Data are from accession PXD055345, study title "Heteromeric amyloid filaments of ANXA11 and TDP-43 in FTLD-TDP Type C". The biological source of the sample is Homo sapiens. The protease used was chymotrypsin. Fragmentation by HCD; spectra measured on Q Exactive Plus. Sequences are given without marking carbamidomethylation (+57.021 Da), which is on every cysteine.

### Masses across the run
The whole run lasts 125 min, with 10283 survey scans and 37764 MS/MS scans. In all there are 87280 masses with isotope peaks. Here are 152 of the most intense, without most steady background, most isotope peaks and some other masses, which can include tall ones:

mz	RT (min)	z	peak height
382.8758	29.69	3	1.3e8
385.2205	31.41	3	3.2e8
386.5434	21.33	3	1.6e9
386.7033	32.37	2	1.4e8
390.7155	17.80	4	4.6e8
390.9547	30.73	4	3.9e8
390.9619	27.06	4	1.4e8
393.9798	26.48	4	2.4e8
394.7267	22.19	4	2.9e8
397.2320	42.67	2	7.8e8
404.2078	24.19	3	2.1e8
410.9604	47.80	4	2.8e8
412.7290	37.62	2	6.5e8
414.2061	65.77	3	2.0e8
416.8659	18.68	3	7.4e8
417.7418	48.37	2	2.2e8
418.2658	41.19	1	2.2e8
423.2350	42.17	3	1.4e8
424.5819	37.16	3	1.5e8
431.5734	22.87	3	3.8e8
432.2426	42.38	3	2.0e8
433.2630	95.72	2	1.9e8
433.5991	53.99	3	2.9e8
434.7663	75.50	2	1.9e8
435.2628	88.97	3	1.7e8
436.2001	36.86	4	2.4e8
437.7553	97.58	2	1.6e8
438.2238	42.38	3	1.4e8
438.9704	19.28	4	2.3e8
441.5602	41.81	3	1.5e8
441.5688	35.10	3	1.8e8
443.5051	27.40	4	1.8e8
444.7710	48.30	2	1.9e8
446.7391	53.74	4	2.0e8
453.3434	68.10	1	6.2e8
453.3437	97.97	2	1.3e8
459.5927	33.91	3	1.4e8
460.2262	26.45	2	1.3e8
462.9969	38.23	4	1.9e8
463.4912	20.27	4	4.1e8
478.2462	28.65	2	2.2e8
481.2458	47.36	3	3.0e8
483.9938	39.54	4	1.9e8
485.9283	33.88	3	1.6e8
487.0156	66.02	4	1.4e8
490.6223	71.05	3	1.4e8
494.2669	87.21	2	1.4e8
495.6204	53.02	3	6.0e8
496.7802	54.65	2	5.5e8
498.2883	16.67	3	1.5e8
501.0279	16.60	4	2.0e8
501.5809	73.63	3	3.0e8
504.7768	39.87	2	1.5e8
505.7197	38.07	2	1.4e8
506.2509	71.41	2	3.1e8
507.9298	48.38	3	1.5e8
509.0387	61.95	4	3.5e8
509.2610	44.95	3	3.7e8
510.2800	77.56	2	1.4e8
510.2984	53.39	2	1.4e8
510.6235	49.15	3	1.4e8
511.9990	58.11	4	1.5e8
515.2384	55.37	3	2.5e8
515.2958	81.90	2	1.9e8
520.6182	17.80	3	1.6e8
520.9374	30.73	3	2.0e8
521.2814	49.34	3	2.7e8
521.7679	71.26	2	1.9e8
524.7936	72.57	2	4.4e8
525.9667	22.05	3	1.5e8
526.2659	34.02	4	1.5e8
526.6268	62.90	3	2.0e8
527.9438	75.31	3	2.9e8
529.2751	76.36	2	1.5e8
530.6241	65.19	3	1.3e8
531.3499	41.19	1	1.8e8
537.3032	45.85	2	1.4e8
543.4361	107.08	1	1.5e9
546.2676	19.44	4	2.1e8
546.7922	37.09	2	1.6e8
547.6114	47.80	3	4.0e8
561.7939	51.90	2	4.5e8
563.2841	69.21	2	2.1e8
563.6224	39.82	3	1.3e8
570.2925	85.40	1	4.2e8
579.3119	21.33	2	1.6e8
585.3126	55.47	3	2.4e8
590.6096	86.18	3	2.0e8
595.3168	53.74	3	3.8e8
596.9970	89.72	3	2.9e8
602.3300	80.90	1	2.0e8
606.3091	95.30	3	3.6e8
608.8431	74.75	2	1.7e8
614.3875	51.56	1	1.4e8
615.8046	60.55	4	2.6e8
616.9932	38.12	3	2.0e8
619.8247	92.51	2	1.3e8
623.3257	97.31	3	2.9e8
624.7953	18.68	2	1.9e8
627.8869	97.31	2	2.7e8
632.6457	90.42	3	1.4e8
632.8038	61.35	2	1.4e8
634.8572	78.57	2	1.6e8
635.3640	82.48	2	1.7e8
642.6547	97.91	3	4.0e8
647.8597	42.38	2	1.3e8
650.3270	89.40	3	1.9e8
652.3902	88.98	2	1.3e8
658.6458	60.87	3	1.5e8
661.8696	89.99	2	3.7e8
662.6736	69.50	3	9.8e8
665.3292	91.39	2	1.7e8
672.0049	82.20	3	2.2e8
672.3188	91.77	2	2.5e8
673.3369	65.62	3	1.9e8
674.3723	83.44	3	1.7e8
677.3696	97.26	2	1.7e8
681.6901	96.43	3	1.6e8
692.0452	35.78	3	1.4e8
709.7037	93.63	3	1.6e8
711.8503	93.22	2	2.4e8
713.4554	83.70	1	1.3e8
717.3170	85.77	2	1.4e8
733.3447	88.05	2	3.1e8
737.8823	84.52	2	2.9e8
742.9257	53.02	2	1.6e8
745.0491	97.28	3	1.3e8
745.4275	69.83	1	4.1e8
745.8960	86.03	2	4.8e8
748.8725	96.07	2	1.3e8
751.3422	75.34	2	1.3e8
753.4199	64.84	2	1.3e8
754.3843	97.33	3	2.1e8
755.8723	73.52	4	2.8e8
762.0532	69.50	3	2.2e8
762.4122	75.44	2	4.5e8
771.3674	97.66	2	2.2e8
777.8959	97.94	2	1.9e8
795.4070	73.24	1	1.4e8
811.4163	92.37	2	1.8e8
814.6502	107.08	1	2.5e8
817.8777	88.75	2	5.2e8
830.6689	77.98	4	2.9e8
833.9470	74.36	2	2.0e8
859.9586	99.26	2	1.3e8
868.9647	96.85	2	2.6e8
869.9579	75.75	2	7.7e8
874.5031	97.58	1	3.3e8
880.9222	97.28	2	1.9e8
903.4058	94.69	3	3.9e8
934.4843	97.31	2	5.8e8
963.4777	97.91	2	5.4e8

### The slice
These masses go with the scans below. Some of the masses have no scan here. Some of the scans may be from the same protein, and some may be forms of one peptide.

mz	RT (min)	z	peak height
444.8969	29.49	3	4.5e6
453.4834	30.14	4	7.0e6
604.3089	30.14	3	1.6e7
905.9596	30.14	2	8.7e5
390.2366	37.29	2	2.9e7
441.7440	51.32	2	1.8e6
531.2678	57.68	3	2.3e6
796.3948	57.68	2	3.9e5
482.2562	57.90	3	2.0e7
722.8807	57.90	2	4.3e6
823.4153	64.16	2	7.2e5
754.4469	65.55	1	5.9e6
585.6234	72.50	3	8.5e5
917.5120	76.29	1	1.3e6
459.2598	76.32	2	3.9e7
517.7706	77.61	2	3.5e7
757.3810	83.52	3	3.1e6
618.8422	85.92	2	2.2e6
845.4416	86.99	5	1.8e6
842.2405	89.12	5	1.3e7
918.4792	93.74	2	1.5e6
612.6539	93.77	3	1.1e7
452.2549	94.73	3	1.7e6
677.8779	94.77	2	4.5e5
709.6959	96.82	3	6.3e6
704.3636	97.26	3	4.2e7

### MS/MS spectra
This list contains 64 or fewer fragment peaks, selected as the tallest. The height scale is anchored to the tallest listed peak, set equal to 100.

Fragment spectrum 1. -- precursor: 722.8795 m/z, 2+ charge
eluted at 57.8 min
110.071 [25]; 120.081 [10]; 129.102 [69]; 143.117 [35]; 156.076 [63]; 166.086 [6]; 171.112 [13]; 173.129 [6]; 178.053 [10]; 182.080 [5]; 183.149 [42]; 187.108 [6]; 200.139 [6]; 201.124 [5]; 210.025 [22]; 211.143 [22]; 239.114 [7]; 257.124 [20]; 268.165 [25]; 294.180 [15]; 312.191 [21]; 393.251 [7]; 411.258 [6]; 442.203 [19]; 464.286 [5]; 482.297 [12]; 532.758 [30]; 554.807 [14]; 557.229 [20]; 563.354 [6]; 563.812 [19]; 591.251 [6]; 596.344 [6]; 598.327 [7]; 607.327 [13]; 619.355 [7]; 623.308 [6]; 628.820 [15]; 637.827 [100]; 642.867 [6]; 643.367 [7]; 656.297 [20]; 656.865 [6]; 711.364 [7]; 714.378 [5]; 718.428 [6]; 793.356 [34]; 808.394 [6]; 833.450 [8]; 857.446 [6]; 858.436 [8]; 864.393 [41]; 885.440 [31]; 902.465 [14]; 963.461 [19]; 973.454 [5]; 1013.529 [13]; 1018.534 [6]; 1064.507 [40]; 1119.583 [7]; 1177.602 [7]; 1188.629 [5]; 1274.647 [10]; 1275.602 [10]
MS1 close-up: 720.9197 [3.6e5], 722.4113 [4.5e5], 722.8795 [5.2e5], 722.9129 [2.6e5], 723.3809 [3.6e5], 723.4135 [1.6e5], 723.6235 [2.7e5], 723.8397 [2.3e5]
Sequence: GLPITVAHVDGQTH, confident, 99%
Peaks accounted for: y1 (156.076), y2 (257.124), y4 (442.203), y5 (557.229), y6 (656.297), y7 (793.356), y8 (864.393), y9 (963.461), y10 (1064.507), y10++ (532.758), y11 (1177.602), y12 (1274.647), y12++ (637.827), b2 (171.112), b3 (268.165), b5 (482.297), b12 (1188.629), y2-H2O (239.114), y12-H2O++ (628.820), b5-H2O (464.286), b6-H2O (563.354), a2 (143.117), int(TV-CO) (173.129), int(LP-CO) (183.149), int(TV) (201.124), int(LP) (211.143), int(PIT-H2O) (294.180), int(PIT) (312.191), int(PITV) (411.258), int(PITVAH) (619.355), imm(H) (110.071)

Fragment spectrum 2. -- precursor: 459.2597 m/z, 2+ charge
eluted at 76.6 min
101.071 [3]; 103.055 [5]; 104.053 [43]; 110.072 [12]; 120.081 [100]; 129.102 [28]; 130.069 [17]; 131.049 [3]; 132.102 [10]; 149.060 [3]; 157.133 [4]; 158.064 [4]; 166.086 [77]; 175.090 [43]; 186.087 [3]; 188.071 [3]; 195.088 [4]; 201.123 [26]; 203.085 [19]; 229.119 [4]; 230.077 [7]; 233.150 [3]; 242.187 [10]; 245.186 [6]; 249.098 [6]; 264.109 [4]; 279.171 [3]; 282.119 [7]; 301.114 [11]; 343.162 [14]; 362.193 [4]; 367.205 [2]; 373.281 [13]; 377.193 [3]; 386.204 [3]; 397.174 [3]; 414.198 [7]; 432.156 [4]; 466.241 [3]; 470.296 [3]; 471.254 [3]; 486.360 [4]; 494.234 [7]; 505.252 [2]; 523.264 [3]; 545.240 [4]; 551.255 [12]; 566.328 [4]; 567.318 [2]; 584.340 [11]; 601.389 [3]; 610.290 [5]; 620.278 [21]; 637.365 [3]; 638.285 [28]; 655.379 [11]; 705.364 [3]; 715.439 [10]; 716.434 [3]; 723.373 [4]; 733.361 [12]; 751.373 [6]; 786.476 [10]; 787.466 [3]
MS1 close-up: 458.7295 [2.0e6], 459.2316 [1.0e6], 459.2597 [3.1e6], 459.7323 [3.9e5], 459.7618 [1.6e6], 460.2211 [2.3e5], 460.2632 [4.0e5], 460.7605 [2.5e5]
Sequence: MANDLKLL, confident, 99%
Peaks accounted for: y1 (132.102), y2 (245.186), y3 (373.281), y5 (601.389), y6 (715.439), y7 (786.476), b2 (203.085), b4 (432.156), b5 (545.240), a2 (175.090), int(AND) (301.114), int(NDL) (343.162), int(ANDL) (414.198), int(DLKL) (470.296), int(NDLK) (471.254), imm(M) (104.053)

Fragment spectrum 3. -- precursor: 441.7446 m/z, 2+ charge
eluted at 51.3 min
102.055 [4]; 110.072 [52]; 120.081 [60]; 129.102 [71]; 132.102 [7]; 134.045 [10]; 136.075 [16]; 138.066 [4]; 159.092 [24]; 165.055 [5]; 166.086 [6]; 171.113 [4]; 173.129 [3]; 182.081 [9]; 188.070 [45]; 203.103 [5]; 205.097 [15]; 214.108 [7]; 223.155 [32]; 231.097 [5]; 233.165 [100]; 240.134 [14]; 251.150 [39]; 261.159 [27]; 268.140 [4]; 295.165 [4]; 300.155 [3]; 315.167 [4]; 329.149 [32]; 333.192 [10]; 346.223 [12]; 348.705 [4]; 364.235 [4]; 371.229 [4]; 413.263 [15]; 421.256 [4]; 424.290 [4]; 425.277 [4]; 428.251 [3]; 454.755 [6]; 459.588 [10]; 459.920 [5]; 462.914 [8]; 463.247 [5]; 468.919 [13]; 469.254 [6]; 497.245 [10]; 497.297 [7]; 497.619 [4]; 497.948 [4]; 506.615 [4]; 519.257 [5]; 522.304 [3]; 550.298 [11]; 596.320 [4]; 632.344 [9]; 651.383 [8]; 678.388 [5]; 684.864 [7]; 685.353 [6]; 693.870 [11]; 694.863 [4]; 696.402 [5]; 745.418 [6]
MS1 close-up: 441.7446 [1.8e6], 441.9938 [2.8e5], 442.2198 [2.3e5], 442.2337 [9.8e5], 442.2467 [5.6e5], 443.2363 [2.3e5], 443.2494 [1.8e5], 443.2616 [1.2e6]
Sequence: HLLGEKW, confident, 99%
Peaks accounted for: y1 (205.097), y2 (333.192), y4 (519.257), y5 (632.344), y6 (745.418), b2 (251.150), b3 (364.235), b4 (421.256), b5 (550.298), b6 (678.388), b3-H2O (346.223), a2 (223.155), a5 (522.304), int(LGE) (300.155), int(GEK) (315.167), int(LGEK) (428.251), imm(E) (102.055), imm(H) (110.072), imm(W) (159.092)

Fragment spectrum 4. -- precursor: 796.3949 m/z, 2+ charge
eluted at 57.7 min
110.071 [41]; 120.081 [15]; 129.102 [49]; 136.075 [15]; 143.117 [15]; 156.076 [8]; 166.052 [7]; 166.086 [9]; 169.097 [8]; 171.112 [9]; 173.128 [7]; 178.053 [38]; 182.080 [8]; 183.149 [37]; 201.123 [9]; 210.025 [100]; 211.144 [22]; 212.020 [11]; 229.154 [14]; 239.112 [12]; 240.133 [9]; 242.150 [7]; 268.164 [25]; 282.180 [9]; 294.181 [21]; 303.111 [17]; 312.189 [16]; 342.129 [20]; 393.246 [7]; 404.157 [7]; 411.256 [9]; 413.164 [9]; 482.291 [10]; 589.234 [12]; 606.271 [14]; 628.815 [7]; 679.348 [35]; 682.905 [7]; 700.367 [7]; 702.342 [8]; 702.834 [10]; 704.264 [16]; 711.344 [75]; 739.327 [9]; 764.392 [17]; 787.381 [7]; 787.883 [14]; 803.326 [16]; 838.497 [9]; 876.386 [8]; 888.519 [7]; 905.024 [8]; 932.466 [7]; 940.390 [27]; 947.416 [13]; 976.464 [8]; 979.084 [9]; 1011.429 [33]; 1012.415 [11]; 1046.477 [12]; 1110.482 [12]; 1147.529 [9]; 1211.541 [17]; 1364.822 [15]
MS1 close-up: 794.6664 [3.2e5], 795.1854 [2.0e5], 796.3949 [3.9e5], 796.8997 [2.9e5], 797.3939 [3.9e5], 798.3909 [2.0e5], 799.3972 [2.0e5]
Against scan 1, the neutral mass is about 147.03 Da heavier. The peaks in common include that scan's b2, b3 and b5. Moved by the same mass: that scan's y1 to 303.111 (y2 here), y2 to 404.157 (y3 here), y4 to 589.234 (y5 here), y5 to 704.264 (y6 here), y6 to 803.326 (y7 here).
Sequence: GLPITVAHVDGQTHM(+15.99), confident, 98%
Peaks accounted for: y1 (166.052), y2 (303.111), y3 (404.157), y5 (589.234), y6 (704.264), y7 (803.326), y8 (940.390), y9 (1011.429), y10 (1110.482), y11 (1211.541), y11++ (606.271), y13++ (711.344), b2 (171.112), b3 (268.164), b5 (482.291), b9 (888.519), y2-CH4SO (239.112), y8-CH4SO (876.386), y13-H2O++ (702.342), y13-NH3++ (702.834), a2 (143.117), p-CH4SO++ (764.392), p-H2O++ (787.381), p-NH3++ (787.883), int(PIT-H2O) (294.181), int(PIT) (312.189), int(PITV) (411.256), imm(H) (110.071)

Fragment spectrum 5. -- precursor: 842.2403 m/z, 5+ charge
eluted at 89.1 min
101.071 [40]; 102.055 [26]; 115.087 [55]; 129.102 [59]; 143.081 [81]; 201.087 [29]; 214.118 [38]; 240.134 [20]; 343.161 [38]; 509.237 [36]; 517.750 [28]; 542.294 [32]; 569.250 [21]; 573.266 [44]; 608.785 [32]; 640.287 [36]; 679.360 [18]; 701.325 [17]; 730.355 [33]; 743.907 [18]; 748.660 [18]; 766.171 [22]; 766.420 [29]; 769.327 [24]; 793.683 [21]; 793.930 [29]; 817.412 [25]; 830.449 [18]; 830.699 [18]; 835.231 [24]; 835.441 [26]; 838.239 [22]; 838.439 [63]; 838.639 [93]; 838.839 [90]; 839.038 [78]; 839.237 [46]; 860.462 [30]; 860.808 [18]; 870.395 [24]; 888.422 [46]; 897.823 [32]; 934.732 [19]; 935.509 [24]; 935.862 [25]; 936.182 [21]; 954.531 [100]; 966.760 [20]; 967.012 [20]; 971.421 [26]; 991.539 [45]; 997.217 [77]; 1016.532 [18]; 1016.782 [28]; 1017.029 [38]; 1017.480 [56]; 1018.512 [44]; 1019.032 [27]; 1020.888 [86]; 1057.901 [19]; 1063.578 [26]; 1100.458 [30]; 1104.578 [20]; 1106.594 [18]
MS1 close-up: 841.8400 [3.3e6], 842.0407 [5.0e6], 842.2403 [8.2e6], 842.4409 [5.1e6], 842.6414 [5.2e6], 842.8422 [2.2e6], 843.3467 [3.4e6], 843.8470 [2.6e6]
Sequence: AAAEKAGMSAEQAQGLLEKIATPKVKNQLKETTEAACRY via the M+2 peak, probable, 95%
Peaks accounted for: y4 (569.250), y5 (640.287), y6 (769.327), y8 (971.421), y9 (1100.458), y17+++ (679.360), y19++ (1104.578), y23+++ (897.823), y24+++ (935.509), y25+++ (954.531), y26+++ (997.217), y27+++ (1020.888), y28+++ (1063.578), y29+++ (1106.594), b2 (143.081), b3 (214.118), b4 (343.161), b6 (542.294), b8 (730.355), b10 (888.422), b11++ (509.237), b12++ (573.266), b13++ (608.785), b15++ (701.325), a2 (115.087), p-H2O^5 (838.239), p-NH3^5 (838.439), int(AE) (201.087), imm(Q) (101.071), imm(E) (102.055), p-NH3^5 M+1 (838.639), p-NH3^5 M+2 (838.839), p-NH3^5 M+3 (839.038)

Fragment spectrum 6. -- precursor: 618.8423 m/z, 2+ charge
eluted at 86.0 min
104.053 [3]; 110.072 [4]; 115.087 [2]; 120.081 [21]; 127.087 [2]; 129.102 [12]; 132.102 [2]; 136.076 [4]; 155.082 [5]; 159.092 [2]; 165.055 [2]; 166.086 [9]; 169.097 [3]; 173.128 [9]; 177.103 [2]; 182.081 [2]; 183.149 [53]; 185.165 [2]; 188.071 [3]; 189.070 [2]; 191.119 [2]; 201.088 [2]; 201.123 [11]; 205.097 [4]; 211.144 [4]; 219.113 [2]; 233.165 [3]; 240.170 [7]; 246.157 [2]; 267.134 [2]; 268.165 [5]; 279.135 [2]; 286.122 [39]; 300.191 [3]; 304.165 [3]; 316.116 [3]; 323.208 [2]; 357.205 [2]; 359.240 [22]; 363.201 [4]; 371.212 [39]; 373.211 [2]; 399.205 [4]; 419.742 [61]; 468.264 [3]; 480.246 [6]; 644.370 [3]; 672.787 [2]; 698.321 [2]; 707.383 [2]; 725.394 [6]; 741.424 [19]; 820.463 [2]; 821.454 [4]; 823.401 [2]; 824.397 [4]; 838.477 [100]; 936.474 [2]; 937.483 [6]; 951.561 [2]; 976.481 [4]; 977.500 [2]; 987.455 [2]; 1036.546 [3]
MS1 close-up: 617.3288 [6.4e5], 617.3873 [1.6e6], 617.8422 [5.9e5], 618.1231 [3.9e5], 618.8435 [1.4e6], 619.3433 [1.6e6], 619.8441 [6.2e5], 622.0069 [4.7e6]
Sequence: MGPIPPAVN(+0.98)ARL, confident, 98%
Peaks accounted for: y1 (132.102), y3 (359.240), y6 (644.370), y7 (741.424), y7++ (371.212), y8 (838.477), y8++ (419.742), y9 (951.561), b2 (189.070), b3 (286.122), b4 (399.205), y8-NH3 (821.454), int(GP-CO) (127.087), int(GP) (155.082), int(PA) (169.097), int(PI-CO) (183.149), int(PI) (211.144), int(GPI) (268.165), int(PPAVN(+0.98)) (480.246), imm(M) (104.053)

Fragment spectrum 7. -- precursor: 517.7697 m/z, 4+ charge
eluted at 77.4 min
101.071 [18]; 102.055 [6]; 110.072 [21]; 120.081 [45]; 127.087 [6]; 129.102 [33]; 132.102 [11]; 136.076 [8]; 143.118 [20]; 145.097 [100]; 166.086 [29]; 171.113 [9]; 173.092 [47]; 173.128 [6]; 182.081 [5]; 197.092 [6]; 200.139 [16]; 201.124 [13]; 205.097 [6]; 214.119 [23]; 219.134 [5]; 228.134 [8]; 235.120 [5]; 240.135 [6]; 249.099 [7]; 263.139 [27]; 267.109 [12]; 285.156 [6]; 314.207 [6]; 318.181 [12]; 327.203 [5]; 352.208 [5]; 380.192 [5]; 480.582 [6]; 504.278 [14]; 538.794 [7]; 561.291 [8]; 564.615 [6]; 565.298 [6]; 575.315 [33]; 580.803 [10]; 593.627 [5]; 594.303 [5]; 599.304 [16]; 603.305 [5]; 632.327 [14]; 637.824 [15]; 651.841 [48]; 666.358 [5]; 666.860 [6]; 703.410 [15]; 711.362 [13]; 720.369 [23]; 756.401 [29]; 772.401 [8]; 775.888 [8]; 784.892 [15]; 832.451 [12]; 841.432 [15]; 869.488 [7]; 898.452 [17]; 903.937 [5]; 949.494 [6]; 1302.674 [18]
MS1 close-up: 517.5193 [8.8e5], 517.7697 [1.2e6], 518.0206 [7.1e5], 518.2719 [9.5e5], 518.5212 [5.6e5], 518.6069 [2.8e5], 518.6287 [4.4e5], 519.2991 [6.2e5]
Sequence: TAVNLEHPEMLEKASREL via the M+1 peak, confident, 99%
Peaks accounted for: y1 (132.102), y4 (504.278), y5 (575.315), y6 (703.410), y6++ (352.208), y7 (832.451), y9++ (538.794), y11 (1302.674), y11++ (651.841), y12++ (720.369), y12+++ (480.582), y13++ (784.892), y14++ (841.432), y14+++ (561.291), y15++ (898.452), y15+++ (599.304), y16+++ (632.327), b2 (173.092), y10-H2O++ (594.303), y12-H2O++ (711.362), y13-H2O++ (775.888), a2 (145.097), int(AV-CO) (143.118), int(AV) (171.113), int(KA) (200.139), int(VN) (214.119), int(NL) (228.134), int(HP) (235.120), int(EH-H2O) (249.099), int(EH) (267.109), int(AVN) (285.156), int(VNL) (327.203), int(LEH) (380.192), imm(E) (102.055), imm(H) (110.072)

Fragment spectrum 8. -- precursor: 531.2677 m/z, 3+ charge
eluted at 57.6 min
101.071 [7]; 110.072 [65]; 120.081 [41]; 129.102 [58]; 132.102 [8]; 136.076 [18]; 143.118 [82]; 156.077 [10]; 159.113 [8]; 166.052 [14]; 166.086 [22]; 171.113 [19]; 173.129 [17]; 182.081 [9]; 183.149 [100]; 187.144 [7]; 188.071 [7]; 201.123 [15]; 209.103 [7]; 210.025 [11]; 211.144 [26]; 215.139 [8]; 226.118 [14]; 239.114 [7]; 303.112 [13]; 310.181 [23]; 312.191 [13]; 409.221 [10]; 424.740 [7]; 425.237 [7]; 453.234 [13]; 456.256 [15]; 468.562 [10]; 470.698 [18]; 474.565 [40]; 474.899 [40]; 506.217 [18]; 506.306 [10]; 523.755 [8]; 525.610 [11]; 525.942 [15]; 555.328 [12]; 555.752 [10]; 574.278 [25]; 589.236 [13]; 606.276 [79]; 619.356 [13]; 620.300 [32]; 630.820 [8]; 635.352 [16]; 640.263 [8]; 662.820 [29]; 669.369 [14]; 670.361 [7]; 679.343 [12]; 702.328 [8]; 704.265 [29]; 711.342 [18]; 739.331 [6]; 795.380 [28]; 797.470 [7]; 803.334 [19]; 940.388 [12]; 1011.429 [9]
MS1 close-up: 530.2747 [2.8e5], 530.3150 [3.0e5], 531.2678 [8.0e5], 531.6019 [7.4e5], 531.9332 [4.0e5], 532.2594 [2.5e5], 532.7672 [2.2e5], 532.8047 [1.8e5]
Same neutral mass as scan 4, in a different charge state and at about the same time. The peaks in common include scan 4's y2, y5, y6, y7, y8, y9, y11++ and y13++.
Sequence: GLPITVAHVDGQTHM(+15.99), confident, 99%
Peaks accounted for: y1 (166.052), y2 (303.112), y5 (589.236), y6 (704.265), y7 (803.334), y8 (940.388), y8++ (470.698), y9 (1011.429), y9++ (506.217), y10++ (555.752), y11++ (606.276), y12++ (662.820), y13++ (711.342), y13+++ (474.565), b2 (171.113), y2-CH4SO (239.114), y6-CH4SO (640.263), y7-CH4SO (739.331), y10-CH4SO++ (523.755), y11-CH4SO++ (574.278), y12-CH4SO++ (630.820), y13-CH4SO++ (679.343), y13-H2O++ (702.328), a2 (143.118), int(PIT) (312.191), int(TVAH) (409.221), int(PITVAH) (619.356), imm(Q) (101.071), imm(H) (110.072), y13+++ M+1 (474.899)

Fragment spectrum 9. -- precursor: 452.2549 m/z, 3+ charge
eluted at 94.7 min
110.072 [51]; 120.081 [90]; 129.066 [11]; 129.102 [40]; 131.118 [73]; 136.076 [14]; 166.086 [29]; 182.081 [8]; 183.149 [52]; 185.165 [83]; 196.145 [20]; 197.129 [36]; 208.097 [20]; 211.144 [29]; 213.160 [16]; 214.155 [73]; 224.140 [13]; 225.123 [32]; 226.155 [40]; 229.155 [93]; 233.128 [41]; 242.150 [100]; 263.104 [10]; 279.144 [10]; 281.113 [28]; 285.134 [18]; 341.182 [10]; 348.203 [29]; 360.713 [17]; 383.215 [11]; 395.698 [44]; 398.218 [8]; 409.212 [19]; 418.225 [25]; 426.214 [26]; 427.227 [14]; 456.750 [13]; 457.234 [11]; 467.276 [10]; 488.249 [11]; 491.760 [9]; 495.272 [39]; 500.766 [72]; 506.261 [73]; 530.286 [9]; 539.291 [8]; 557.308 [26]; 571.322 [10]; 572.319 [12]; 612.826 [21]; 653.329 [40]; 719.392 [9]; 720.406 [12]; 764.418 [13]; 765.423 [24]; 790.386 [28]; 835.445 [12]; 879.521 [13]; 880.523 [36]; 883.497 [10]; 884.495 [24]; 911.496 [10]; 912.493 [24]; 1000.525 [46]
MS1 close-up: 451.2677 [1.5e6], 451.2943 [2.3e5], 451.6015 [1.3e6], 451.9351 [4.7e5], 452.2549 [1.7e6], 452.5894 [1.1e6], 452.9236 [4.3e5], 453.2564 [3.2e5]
Sequence: LQIPIHFPKDF, confident, 99%
Peaks accounted for: y1 (166.086), y2 (281.113), y3 (409.212), y4 (506.261), y5 (653.329), y6 (790.386), y6++ (395.698), y8 (1000.525), y8++ (500.766), y9++ (557.308), b2 (242.150), y2-H2O (263.104), y4-H2O (488.249), y8-H2O++ (491.760), y10-NH3++ (612.826), b2-H2O (224.140), b2-NH3 (225.123), a2 (214.155), int(IP-CO) (183.149), int(IP) (211.144), int(PK) (226.155), int(HF) (285.134), int(PKD) (341.182), int(PIH) (348.203), int(IHF) (398.218), int(PIHF) (495.272), imm(H) (110.072), imm(F) (120.081)

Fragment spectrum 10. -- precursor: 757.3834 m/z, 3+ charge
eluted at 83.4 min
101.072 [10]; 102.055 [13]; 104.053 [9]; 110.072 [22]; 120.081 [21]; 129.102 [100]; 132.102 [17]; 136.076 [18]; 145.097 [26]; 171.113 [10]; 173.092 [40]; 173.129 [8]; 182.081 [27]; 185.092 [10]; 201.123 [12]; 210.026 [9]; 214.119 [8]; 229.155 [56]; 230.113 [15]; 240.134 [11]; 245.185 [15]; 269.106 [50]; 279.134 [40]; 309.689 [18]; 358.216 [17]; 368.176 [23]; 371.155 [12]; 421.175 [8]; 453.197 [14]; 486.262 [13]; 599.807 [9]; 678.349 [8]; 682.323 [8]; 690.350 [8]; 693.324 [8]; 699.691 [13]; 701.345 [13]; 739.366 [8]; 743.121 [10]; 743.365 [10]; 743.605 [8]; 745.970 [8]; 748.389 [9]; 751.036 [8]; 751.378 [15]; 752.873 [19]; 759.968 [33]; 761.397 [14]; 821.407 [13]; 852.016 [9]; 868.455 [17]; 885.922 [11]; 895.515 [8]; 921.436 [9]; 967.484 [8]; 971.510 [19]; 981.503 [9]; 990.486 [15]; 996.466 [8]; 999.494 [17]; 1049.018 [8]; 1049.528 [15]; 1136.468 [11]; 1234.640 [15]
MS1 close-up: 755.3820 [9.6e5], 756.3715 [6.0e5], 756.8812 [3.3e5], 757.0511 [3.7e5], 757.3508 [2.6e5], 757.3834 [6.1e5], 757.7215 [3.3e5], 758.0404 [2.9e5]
Sequence: TAVNLEHPEM(+15.99)LEKASRELW via the M+1 peak, probable, 90%
Peaks accounted for: y5 (690.350), y6 (761.397), y12++ (752.873), y13++ (821.407), y14++ (885.922), y16++ (999.494), y17++ (1049.018), b2 (173.092), y16-H2O++ (990.486), b12-NH3++ (682.323), b17-H2O++ (967.484), a2 (145.097), p-H2O+++ (751.036), p-NH3+++ (751.378), imm(E) (102.055), imm(M) (104.053), imm(H) (110.072), y17++ M+1 (1049.528)

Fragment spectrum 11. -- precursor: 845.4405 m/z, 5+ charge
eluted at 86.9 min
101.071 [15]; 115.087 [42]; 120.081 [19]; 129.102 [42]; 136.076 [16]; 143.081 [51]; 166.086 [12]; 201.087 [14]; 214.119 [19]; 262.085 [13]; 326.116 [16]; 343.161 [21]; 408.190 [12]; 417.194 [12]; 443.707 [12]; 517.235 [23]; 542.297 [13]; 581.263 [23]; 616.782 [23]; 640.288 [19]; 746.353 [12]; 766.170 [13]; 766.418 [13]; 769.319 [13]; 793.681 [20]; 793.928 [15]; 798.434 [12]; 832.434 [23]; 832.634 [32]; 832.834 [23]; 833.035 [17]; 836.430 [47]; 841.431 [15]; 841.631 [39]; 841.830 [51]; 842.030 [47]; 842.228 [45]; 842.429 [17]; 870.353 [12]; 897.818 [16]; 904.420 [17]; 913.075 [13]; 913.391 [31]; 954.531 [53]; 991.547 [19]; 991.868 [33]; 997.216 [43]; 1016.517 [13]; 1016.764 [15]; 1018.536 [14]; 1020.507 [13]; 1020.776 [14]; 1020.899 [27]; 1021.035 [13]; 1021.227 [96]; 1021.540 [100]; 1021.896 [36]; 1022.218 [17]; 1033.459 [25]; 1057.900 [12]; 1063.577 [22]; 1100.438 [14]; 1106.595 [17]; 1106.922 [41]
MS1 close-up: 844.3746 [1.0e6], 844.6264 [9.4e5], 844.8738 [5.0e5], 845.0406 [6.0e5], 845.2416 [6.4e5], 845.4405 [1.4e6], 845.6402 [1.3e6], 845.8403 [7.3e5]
Sequence: AAAEKAGM(+15.99)SAEQAQGLLEKIATPKVKNQLKETTEAACRY via the M+2 peak, probable, 90%
Peaks accounted for: y5 (640.288), y6 (769.319), y17++ (1018.536), y23+++ (897.818), y25+++ (954.531), y26+++ (997.216), y27+++ (1020.899), y28+++ (1063.577), y29+++ (1106.595), b2 (143.081), b3 (214.119), b4 (343.161), b6 (542.297), b8 (746.353), b9++ (417.194), b10 (904.420), b11 (1033.459), b11++ (517.235), b12++ (581.263), b13++ (616.782), b9-H2O++ (408.190), b10-H2O++ (443.707), a2 (115.087), p-H2O^5 (841.431), p-NH3^5 (841.631), imm(Q) (101.071), imm(Y) (136.076), p-NH3^5 M+1 (841.830), p-NH3^5 M+2 (842.030), p-NH3^5 M+3 (842.228), y27+++ M+1 (1021.227), y29+++ M+1 (1106.922)

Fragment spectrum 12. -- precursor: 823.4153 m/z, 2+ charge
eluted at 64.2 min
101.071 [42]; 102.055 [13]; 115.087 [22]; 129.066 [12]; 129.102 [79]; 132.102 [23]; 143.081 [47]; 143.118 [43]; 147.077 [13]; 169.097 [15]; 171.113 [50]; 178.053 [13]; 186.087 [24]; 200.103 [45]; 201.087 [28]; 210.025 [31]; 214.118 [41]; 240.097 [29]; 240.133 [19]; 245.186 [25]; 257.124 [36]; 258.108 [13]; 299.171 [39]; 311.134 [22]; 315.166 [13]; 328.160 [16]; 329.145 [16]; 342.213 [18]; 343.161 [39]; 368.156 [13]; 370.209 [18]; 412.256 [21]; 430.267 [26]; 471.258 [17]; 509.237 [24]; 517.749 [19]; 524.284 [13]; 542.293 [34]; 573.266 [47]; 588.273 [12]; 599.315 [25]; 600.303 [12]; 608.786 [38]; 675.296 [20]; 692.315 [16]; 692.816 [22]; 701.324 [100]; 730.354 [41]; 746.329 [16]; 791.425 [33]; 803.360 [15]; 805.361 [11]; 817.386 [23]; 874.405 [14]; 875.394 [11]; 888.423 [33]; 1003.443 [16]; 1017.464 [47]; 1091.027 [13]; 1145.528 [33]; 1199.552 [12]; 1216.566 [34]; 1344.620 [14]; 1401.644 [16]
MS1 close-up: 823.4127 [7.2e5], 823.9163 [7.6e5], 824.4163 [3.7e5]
Sequence: AAAEKAGMSAEQAQGLL, confident, 99%
Peaks accounted for: y1 (132.102), y2 (245.186), y4 (430.267), b2 (143.081), b3 (214.118), b4 (343.161), b5 (471.258), b6 (542.293), b7 (599.315), b8 (730.354), b9 (817.386), b10 (888.423), b11 (1017.464), b11++ (509.237), b12 (1145.528), b12++ (573.266), b13 (1216.566), b13++ (608.786), b14 (1344.620), b15 (1401.644), b15++ (701.324), y4-H2O (412.256), b6-H2O (524.284), b15-H2O++ (692.315), b15-NH3++ (692.816), a2 (115.087), a4 (315.166), int(AG) (129.066), int(GL-CO) (143.118), int(GL) (171.113), int(QG) (186.087), int(QA) (200.103), int(AE) (201.087), int(EQ-H2O) (240.097), int(AQG) (257.124), int(EQ) (258.108), int(QGL) (299.171), int(AEQ-H2O) (311.134), int(QAQ) (328.160), int(AEQ) (329.145), int(AQGL) (370.209), imm(Q) (101.071), imm(E) (102.055)

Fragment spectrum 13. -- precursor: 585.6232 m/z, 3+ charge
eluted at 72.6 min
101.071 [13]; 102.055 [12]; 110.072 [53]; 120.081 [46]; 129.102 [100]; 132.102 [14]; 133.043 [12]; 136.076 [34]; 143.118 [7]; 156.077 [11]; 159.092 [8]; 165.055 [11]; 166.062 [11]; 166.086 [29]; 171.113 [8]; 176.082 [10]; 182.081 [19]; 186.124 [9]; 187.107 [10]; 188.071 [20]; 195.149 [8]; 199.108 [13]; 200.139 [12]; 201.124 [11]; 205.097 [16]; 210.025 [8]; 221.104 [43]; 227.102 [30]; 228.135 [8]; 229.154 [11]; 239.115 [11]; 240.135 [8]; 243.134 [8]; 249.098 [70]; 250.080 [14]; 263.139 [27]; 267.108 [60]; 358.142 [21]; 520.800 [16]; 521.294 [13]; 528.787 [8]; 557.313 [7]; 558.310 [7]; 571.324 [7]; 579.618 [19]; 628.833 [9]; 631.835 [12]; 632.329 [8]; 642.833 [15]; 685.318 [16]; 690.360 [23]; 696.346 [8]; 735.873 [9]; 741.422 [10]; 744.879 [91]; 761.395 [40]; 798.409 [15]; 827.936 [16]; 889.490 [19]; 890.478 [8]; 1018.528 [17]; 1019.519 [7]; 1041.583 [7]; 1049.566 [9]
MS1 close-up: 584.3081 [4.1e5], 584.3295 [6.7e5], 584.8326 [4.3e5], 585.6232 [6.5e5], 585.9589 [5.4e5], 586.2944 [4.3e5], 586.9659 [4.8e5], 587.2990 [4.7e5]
Sequence: EHPEMLEKASRELW, confident, 99%
Peaks accounted for: y1 (205.097), y5 (690.360), y6 (761.395), y7 (889.490), y8 (1018.528), y10++ (631.835), y12++ (744.879), b2 (267.108), y12-H2O++ (735.873), b2-H2O (249.098), a1 (102.055), a2 (239.115), p-H2O+++ (579.618), int(PEM) (358.142), imm(H) (110.072), imm(W) (159.092)

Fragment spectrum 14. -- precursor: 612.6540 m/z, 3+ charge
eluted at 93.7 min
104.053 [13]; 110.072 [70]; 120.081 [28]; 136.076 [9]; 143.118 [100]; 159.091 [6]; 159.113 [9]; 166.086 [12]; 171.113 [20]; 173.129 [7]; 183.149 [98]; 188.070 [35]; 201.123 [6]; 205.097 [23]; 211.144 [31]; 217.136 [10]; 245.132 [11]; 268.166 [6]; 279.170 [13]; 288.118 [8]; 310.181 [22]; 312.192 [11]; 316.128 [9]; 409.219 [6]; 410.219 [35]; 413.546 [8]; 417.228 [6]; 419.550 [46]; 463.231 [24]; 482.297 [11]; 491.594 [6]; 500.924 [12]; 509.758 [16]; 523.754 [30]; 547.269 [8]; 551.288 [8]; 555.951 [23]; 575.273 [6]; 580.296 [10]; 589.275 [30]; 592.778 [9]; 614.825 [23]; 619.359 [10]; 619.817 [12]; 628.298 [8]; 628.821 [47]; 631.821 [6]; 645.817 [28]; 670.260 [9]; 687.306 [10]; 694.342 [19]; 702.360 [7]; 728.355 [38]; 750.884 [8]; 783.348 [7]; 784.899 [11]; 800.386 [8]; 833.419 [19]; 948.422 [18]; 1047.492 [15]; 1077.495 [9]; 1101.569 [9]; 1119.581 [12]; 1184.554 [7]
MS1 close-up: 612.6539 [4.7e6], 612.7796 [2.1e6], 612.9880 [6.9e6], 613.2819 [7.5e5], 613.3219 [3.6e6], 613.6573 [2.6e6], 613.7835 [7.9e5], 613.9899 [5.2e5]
Compared with scan 1, this peptide measures about 391.20 Da heavier. The peaks in common include that scan's b2, b3 and b5. Moved by the same mass, divided by the ion's charge: that scan's y1 to 547.269 (y4 here), y5 to 948.422 (y8 here), y6 to 1047.492 (y9 here), y7 to 1184.554 (y10 here), y10++ to 728.355 (y13++ here).
Sequence: GLPITVAHVDGQTHMLF, confident, 99%
Peaks accounted for: y1 (166.086), y2 (279.170), y4 (547.269), y8 (948.422), y9 (1047.492), y10 (1184.554), y10++ (592.778), y11++ (628.298), y13++ (728.355), y14++ (784.899), y15++ (833.419), y15+++ (555.951), b2 (171.113), b3 (268.166), b5 (482.297), a2 (143.118), int(PIT) (312.192), int(TVAH) (409.219), int(PITVAH) (619.359), imm(M) (104.053), imm(H) (110.072), imm(F) (120.081)

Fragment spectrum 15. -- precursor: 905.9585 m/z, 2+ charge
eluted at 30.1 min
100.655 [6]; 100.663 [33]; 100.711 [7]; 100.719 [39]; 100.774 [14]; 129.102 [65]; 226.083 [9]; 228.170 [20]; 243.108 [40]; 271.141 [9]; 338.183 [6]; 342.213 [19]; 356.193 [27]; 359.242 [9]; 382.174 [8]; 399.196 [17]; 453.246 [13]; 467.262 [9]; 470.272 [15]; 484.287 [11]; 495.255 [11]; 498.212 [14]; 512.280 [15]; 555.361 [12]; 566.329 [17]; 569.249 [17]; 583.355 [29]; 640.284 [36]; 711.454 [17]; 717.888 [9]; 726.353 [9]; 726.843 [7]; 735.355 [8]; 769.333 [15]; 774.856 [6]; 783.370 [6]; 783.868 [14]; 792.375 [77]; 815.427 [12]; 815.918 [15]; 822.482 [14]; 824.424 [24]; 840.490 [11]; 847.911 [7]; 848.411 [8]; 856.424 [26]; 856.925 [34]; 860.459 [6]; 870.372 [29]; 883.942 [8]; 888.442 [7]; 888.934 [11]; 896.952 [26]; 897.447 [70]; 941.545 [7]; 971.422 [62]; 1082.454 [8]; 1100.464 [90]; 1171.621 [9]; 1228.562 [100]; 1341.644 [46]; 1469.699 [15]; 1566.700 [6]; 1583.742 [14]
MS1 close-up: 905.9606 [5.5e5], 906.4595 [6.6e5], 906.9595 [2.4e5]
Sequence: VKNQLKETTEAACRY, confident, 99%
Peaks accounted for: y2 (338.183), y3 (498.212), y4 (569.249), y5 (640.284), y6 (769.333), y7 (870.372), y8 (971.422), y9 (1100.464), y10 (1228.562), y11 (1341.644), y12 (1469.699), y12++ (735.355), y13 (1583.742), y13++ (792.375), y14++ (856.424), b2 (228.170), b3 (342.213), b4 (470.272), b5 (583.355), b6 (711.454), b7 (840.490), b8 (941.545), b10 (1171.621), b14++ (815.427), y9-H2O (1082.454), y12-H2O++ (726.353), y12-NH3++ (726.843), y13-H2O++ (783.370), y13-NH3++ (783.868), y14-NH3++ (847.911), b4-NH3 (453.246), b5-NH3 (566.329), b7-H2O (822.482), a5 (555.361), p-H2O++ (896.952), p-NH3++ (897.447), int(NQ) (243.108), int(NQL) (356.193), int(KNQL) (484.287), y14-NH3++ M+1 (848.411), y14++ M+1 (856.925)

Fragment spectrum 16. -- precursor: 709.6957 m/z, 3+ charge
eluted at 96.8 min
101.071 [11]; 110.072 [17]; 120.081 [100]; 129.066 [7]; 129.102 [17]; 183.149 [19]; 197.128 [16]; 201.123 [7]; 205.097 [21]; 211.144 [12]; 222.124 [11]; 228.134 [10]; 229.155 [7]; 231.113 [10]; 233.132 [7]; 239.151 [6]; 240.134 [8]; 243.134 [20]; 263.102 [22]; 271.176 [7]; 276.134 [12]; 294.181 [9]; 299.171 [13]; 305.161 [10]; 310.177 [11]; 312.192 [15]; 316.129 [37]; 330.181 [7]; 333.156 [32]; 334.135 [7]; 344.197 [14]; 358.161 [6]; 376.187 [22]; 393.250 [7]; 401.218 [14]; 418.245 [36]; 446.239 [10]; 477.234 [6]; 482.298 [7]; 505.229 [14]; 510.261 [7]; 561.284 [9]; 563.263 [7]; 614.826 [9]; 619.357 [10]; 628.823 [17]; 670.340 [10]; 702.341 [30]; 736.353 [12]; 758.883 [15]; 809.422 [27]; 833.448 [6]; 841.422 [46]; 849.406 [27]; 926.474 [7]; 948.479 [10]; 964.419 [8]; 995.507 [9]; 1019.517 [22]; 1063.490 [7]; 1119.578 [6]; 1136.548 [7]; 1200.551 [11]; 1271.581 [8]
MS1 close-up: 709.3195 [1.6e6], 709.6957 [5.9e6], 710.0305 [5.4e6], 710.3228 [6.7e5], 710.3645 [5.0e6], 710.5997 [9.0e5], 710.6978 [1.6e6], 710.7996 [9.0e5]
Sequence: GAFGLPITVAHVDGQTHM(+15.99)LF, confident, 99%
Peaks accounted for: y4 (563.263), y8 (964.419), y9 (1063.490), y10 (1200.551), y11 (1271.581), y13++ (736.353), y15++ (841.422), y17++ (926.474), b2 (129.066), b3 (276.134), b4 (333.156), b5 (446.239), y10-CH4SO (1136.548), y15-CH4SO++ (809.422), a2 (101.071), a4 (305.161), a5 (418.245), int(PIT-H2O) (294.181), int(PIT) (312.192), int(PITVA) (482.298), int(PITVAH) (619.357), imm(H) (110.072), imm(F) (120.081)
Probably mixed in: RAYLESEVAISEELVQKY (3+, m/z 709.71): y2 (310.177), b7 (849.406), b8 (948.479), y8 (995.507), b9 (1019.517)

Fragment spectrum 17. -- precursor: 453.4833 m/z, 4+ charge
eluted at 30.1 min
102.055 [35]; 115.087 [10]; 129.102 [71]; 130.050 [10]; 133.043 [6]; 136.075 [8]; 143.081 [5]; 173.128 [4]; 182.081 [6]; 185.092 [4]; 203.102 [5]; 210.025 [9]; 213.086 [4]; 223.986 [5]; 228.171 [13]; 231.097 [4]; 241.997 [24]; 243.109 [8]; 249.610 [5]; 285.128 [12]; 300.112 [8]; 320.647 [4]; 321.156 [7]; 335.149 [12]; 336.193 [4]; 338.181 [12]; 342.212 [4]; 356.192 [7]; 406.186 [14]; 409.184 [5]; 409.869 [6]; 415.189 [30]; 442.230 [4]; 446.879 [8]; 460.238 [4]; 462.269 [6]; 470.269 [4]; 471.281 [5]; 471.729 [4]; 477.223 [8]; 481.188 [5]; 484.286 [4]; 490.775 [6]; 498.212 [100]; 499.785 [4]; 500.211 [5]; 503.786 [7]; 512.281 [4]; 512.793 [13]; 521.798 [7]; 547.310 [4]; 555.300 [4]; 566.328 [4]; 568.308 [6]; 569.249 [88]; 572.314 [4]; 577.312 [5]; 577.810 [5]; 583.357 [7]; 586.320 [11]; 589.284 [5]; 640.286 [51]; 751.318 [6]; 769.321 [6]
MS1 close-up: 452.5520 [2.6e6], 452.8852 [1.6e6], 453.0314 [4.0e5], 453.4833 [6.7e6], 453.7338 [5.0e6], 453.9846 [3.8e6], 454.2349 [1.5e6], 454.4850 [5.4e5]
The same neutral mass as scan 15, at another charge and at about the same time. Recurring here: that scan's b3, b4, b5, y2, y3, y4, y5 and y6.
Sequence: VKNQLKETTEAACRY, confident, 98%
Peaks accounted for: y1 (182.081), y2 (338.181), y3 (498.212), y3++ (249.610), y4 (569.249), y4++ (285.128), y5 (640.286), y5++ (320.647), y6 (769.321), b2 (228.171), b3 (342.212), b4 (470.269), b5 (583.357), b9++ (521.798), b10++ (586.320), y2-NH3 (321.156), y3-NH3 (481.188), y6-H2O (751.318), b5-NH3 (566.328), b8-H2O++ (462.269), b9-H2O++ (512.793), b10-H2O++ (577.312), b10-NH3++ (577.810), int(AA-CO) (115.087), int(AA) (143.081), int(TT-H2O) (185.092), int(TT) (203.102), int(ET-H2O) (213.086), int(ET) (231.097), int(NQ) (243.109), int(NQL) (356.192), int(KETT) (460.238), int(KNQL) (484.286), imm(E) (102.055), imm(C(cam)) (133.043), imm(Y) (136.075)

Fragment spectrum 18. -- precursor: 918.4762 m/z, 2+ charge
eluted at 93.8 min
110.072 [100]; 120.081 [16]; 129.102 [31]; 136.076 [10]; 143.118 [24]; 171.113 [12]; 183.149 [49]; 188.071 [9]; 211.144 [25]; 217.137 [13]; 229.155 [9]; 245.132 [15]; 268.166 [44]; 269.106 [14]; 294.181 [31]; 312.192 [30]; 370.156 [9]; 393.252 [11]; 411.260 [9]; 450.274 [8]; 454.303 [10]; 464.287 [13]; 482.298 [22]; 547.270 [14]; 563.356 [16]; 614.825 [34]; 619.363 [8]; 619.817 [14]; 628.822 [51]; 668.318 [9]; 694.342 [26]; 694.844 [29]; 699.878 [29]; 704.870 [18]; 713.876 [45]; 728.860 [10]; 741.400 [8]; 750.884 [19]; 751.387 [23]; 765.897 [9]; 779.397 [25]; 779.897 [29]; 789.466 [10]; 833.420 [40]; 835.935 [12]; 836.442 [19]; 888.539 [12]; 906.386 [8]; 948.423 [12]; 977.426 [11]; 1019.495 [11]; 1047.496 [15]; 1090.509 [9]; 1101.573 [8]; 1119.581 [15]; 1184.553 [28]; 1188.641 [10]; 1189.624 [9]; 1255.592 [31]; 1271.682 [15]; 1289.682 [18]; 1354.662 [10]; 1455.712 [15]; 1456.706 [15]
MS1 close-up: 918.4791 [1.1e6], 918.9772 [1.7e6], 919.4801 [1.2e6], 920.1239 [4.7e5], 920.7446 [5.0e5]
Same neutral mass as scan 14, at another charge and at about the same time. The peaks in common include scan 14's b2, b3, b5, y4, y8, y9, y10 and y15++.
Sequence: GLPITVAHVDGQTHMLF, confident, 99%
Peaks accounted for: y4 (547.270), y8 (948.423), y9 (1047.496), y10 (1184.553), y11 (1255.592), y12 (1354.662), y13 (1455.712), y15++ (833.420), b2 (171.113), b3 (268.166), b5 (482.298), b8 (789.466), b9 (888.539), b12 (1188.641), b13 (1289.682), b14++ (713.876), b15++ (779.397), b16++ (835.935), b5-H2O (464.287), b6-H2O (563.356), b13-H2O (1271.682), b14-H2O++ (704.870), a2 (143.118), a5 (454.303), int(LP-CO) (183.149), int(LP) (211.144), int(ML-CO) (217.137), int(ML) (245.132), int(HM) (269.106), int(PIT-H2O) (294.181), int(PIT) (312.192), int(THM) (370.156), int(PITV) (411.260), imm(H) (110.072), imm(F) (120.081), b15++ M+1 (779.897), b16++ M+1 (836.442), y13 M+1 (1456.706)

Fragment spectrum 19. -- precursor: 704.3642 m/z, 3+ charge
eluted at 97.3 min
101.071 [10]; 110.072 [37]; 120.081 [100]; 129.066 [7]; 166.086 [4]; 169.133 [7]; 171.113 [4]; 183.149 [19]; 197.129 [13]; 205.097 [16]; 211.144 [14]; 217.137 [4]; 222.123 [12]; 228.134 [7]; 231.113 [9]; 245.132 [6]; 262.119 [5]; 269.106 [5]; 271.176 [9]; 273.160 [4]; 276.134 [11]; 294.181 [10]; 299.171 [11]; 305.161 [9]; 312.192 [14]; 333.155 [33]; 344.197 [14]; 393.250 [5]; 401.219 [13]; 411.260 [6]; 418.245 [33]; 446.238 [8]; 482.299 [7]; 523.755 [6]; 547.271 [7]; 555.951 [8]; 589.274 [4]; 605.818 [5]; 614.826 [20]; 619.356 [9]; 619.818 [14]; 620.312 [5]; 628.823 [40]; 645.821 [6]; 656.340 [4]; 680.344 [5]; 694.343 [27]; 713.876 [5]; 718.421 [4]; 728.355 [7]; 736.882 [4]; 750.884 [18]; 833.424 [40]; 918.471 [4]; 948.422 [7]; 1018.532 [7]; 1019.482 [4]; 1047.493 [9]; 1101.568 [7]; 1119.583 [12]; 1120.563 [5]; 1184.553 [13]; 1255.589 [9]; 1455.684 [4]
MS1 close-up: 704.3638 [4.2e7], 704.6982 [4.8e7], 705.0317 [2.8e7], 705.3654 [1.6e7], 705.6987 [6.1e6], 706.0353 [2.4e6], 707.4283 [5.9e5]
Against scan 16, this peptide measures about 15.99 Da lighter. The peaks in common include scan 16's b2, b3, b4 and b5. Shifted by that mass: that scan's y4 to 547.271, y8 to 948.422, y9 to 1047.493, y10 to 1184.553, y11 to 1255.589.
Sequence: GAFGLPITVAHVDGQTHMLF, confident, 99%
Peaks accounted for: y1 (166.086), y4 (547.271), y8 (948.422), y9 (1047.493), y10 (1184.553), y11 (1255.589), y13++ (728.355), y15++ (833.424), y17++ (918.471), b2 (129.066), b3 (276.134), b4 (333.155), b5 (446.238), y19-H2O++ (1018.532), a2 (101.071), a4 (305.161), a5 (418.245), int(GL) (171.113), int(LP-CO) (183.149), int(FG) (205.097), int(LP) (211.144), int(ML-CO) (217.137), int(ML) (245.132), int(HM) (269.106), int(PIT-H2O) (294.181), int(PIT) (312.192), int(PITV) (411.260), int(PITVA) (482.299), int(PITVAH) (619.356), imm(H) (110.072), imm(F) (120.081)

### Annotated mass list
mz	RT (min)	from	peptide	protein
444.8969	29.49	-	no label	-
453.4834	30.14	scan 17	VKNQLKETTEAACRY	GSTK1
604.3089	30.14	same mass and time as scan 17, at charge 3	VKNQLKETTEAACRY	GSTK1
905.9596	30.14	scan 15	VKNQLKETTEAACRY	GSTK1
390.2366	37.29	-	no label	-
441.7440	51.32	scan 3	HLLGEKW	GSTK1
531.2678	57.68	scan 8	GLPITVAHVDGQTHM(+15.99)	GSTK1
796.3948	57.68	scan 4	GLPITVAHVDGQTHM(+15.99)	GSTK1
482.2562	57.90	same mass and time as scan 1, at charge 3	GLPITVAHVDGQTH	GSTK1
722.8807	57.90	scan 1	GLPITVAHVDGQTH	GSTK1
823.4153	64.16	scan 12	AAAEKAGMSAEQAQGLL	GSTK1
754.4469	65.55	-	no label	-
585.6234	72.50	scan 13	EHPEMLEKASRELW	GSTK1
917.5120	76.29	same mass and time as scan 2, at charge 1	MANDLKLL	GSTK1
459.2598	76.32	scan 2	MANDLKLL	GSTK1
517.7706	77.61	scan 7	TAVNLEHPEMLEKASREL via the M+1 peak	GSTK1
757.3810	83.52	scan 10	TAVNLEHPEM(+15.99)LEKASRELW via the M+1 peak	GSTK1
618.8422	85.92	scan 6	MGPIPPAVN(+0.98)ARL	GSTK1
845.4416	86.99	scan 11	AAAEKAGM(+15.99)SAEQAQGLLEKIATPKVKNQLKETTEAACRY via the M+2 peak	GSTK1
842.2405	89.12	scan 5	AAAEKAGMSAEQAQGLLEKIATPKVKNQLKETTEAACRY via the M+2 peak	GSTK1
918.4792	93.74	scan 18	GLPITVAHVDGQTHMLF	GSTK1
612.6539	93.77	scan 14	GLPITVAHVDGQTHMLF	GSTK1
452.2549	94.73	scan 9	LQIPIHFPKDF	GSTK1
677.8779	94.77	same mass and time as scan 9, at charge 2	LQIPIHFPKDF	GSTK1
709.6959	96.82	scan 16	GAFGLPITVAHVDGQTHM(+15.99)LF	GSTK1
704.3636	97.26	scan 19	GAFGLPITVAHVDGQTHMLF	GSTK1

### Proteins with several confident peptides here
- Scans 1, 2, 3, 4, 5, 6, 7, 8, 9, 10, 11, 12, 13, 14, 15, 16, 17, 18 and 19: 14 peptides of Glutathione S-transferase kappa 1 (GSTK1, Q9Y2Q3). These scans cover residues 66-73, 77-87, 104-122, 140-198 and 208-226 of its 226 residues.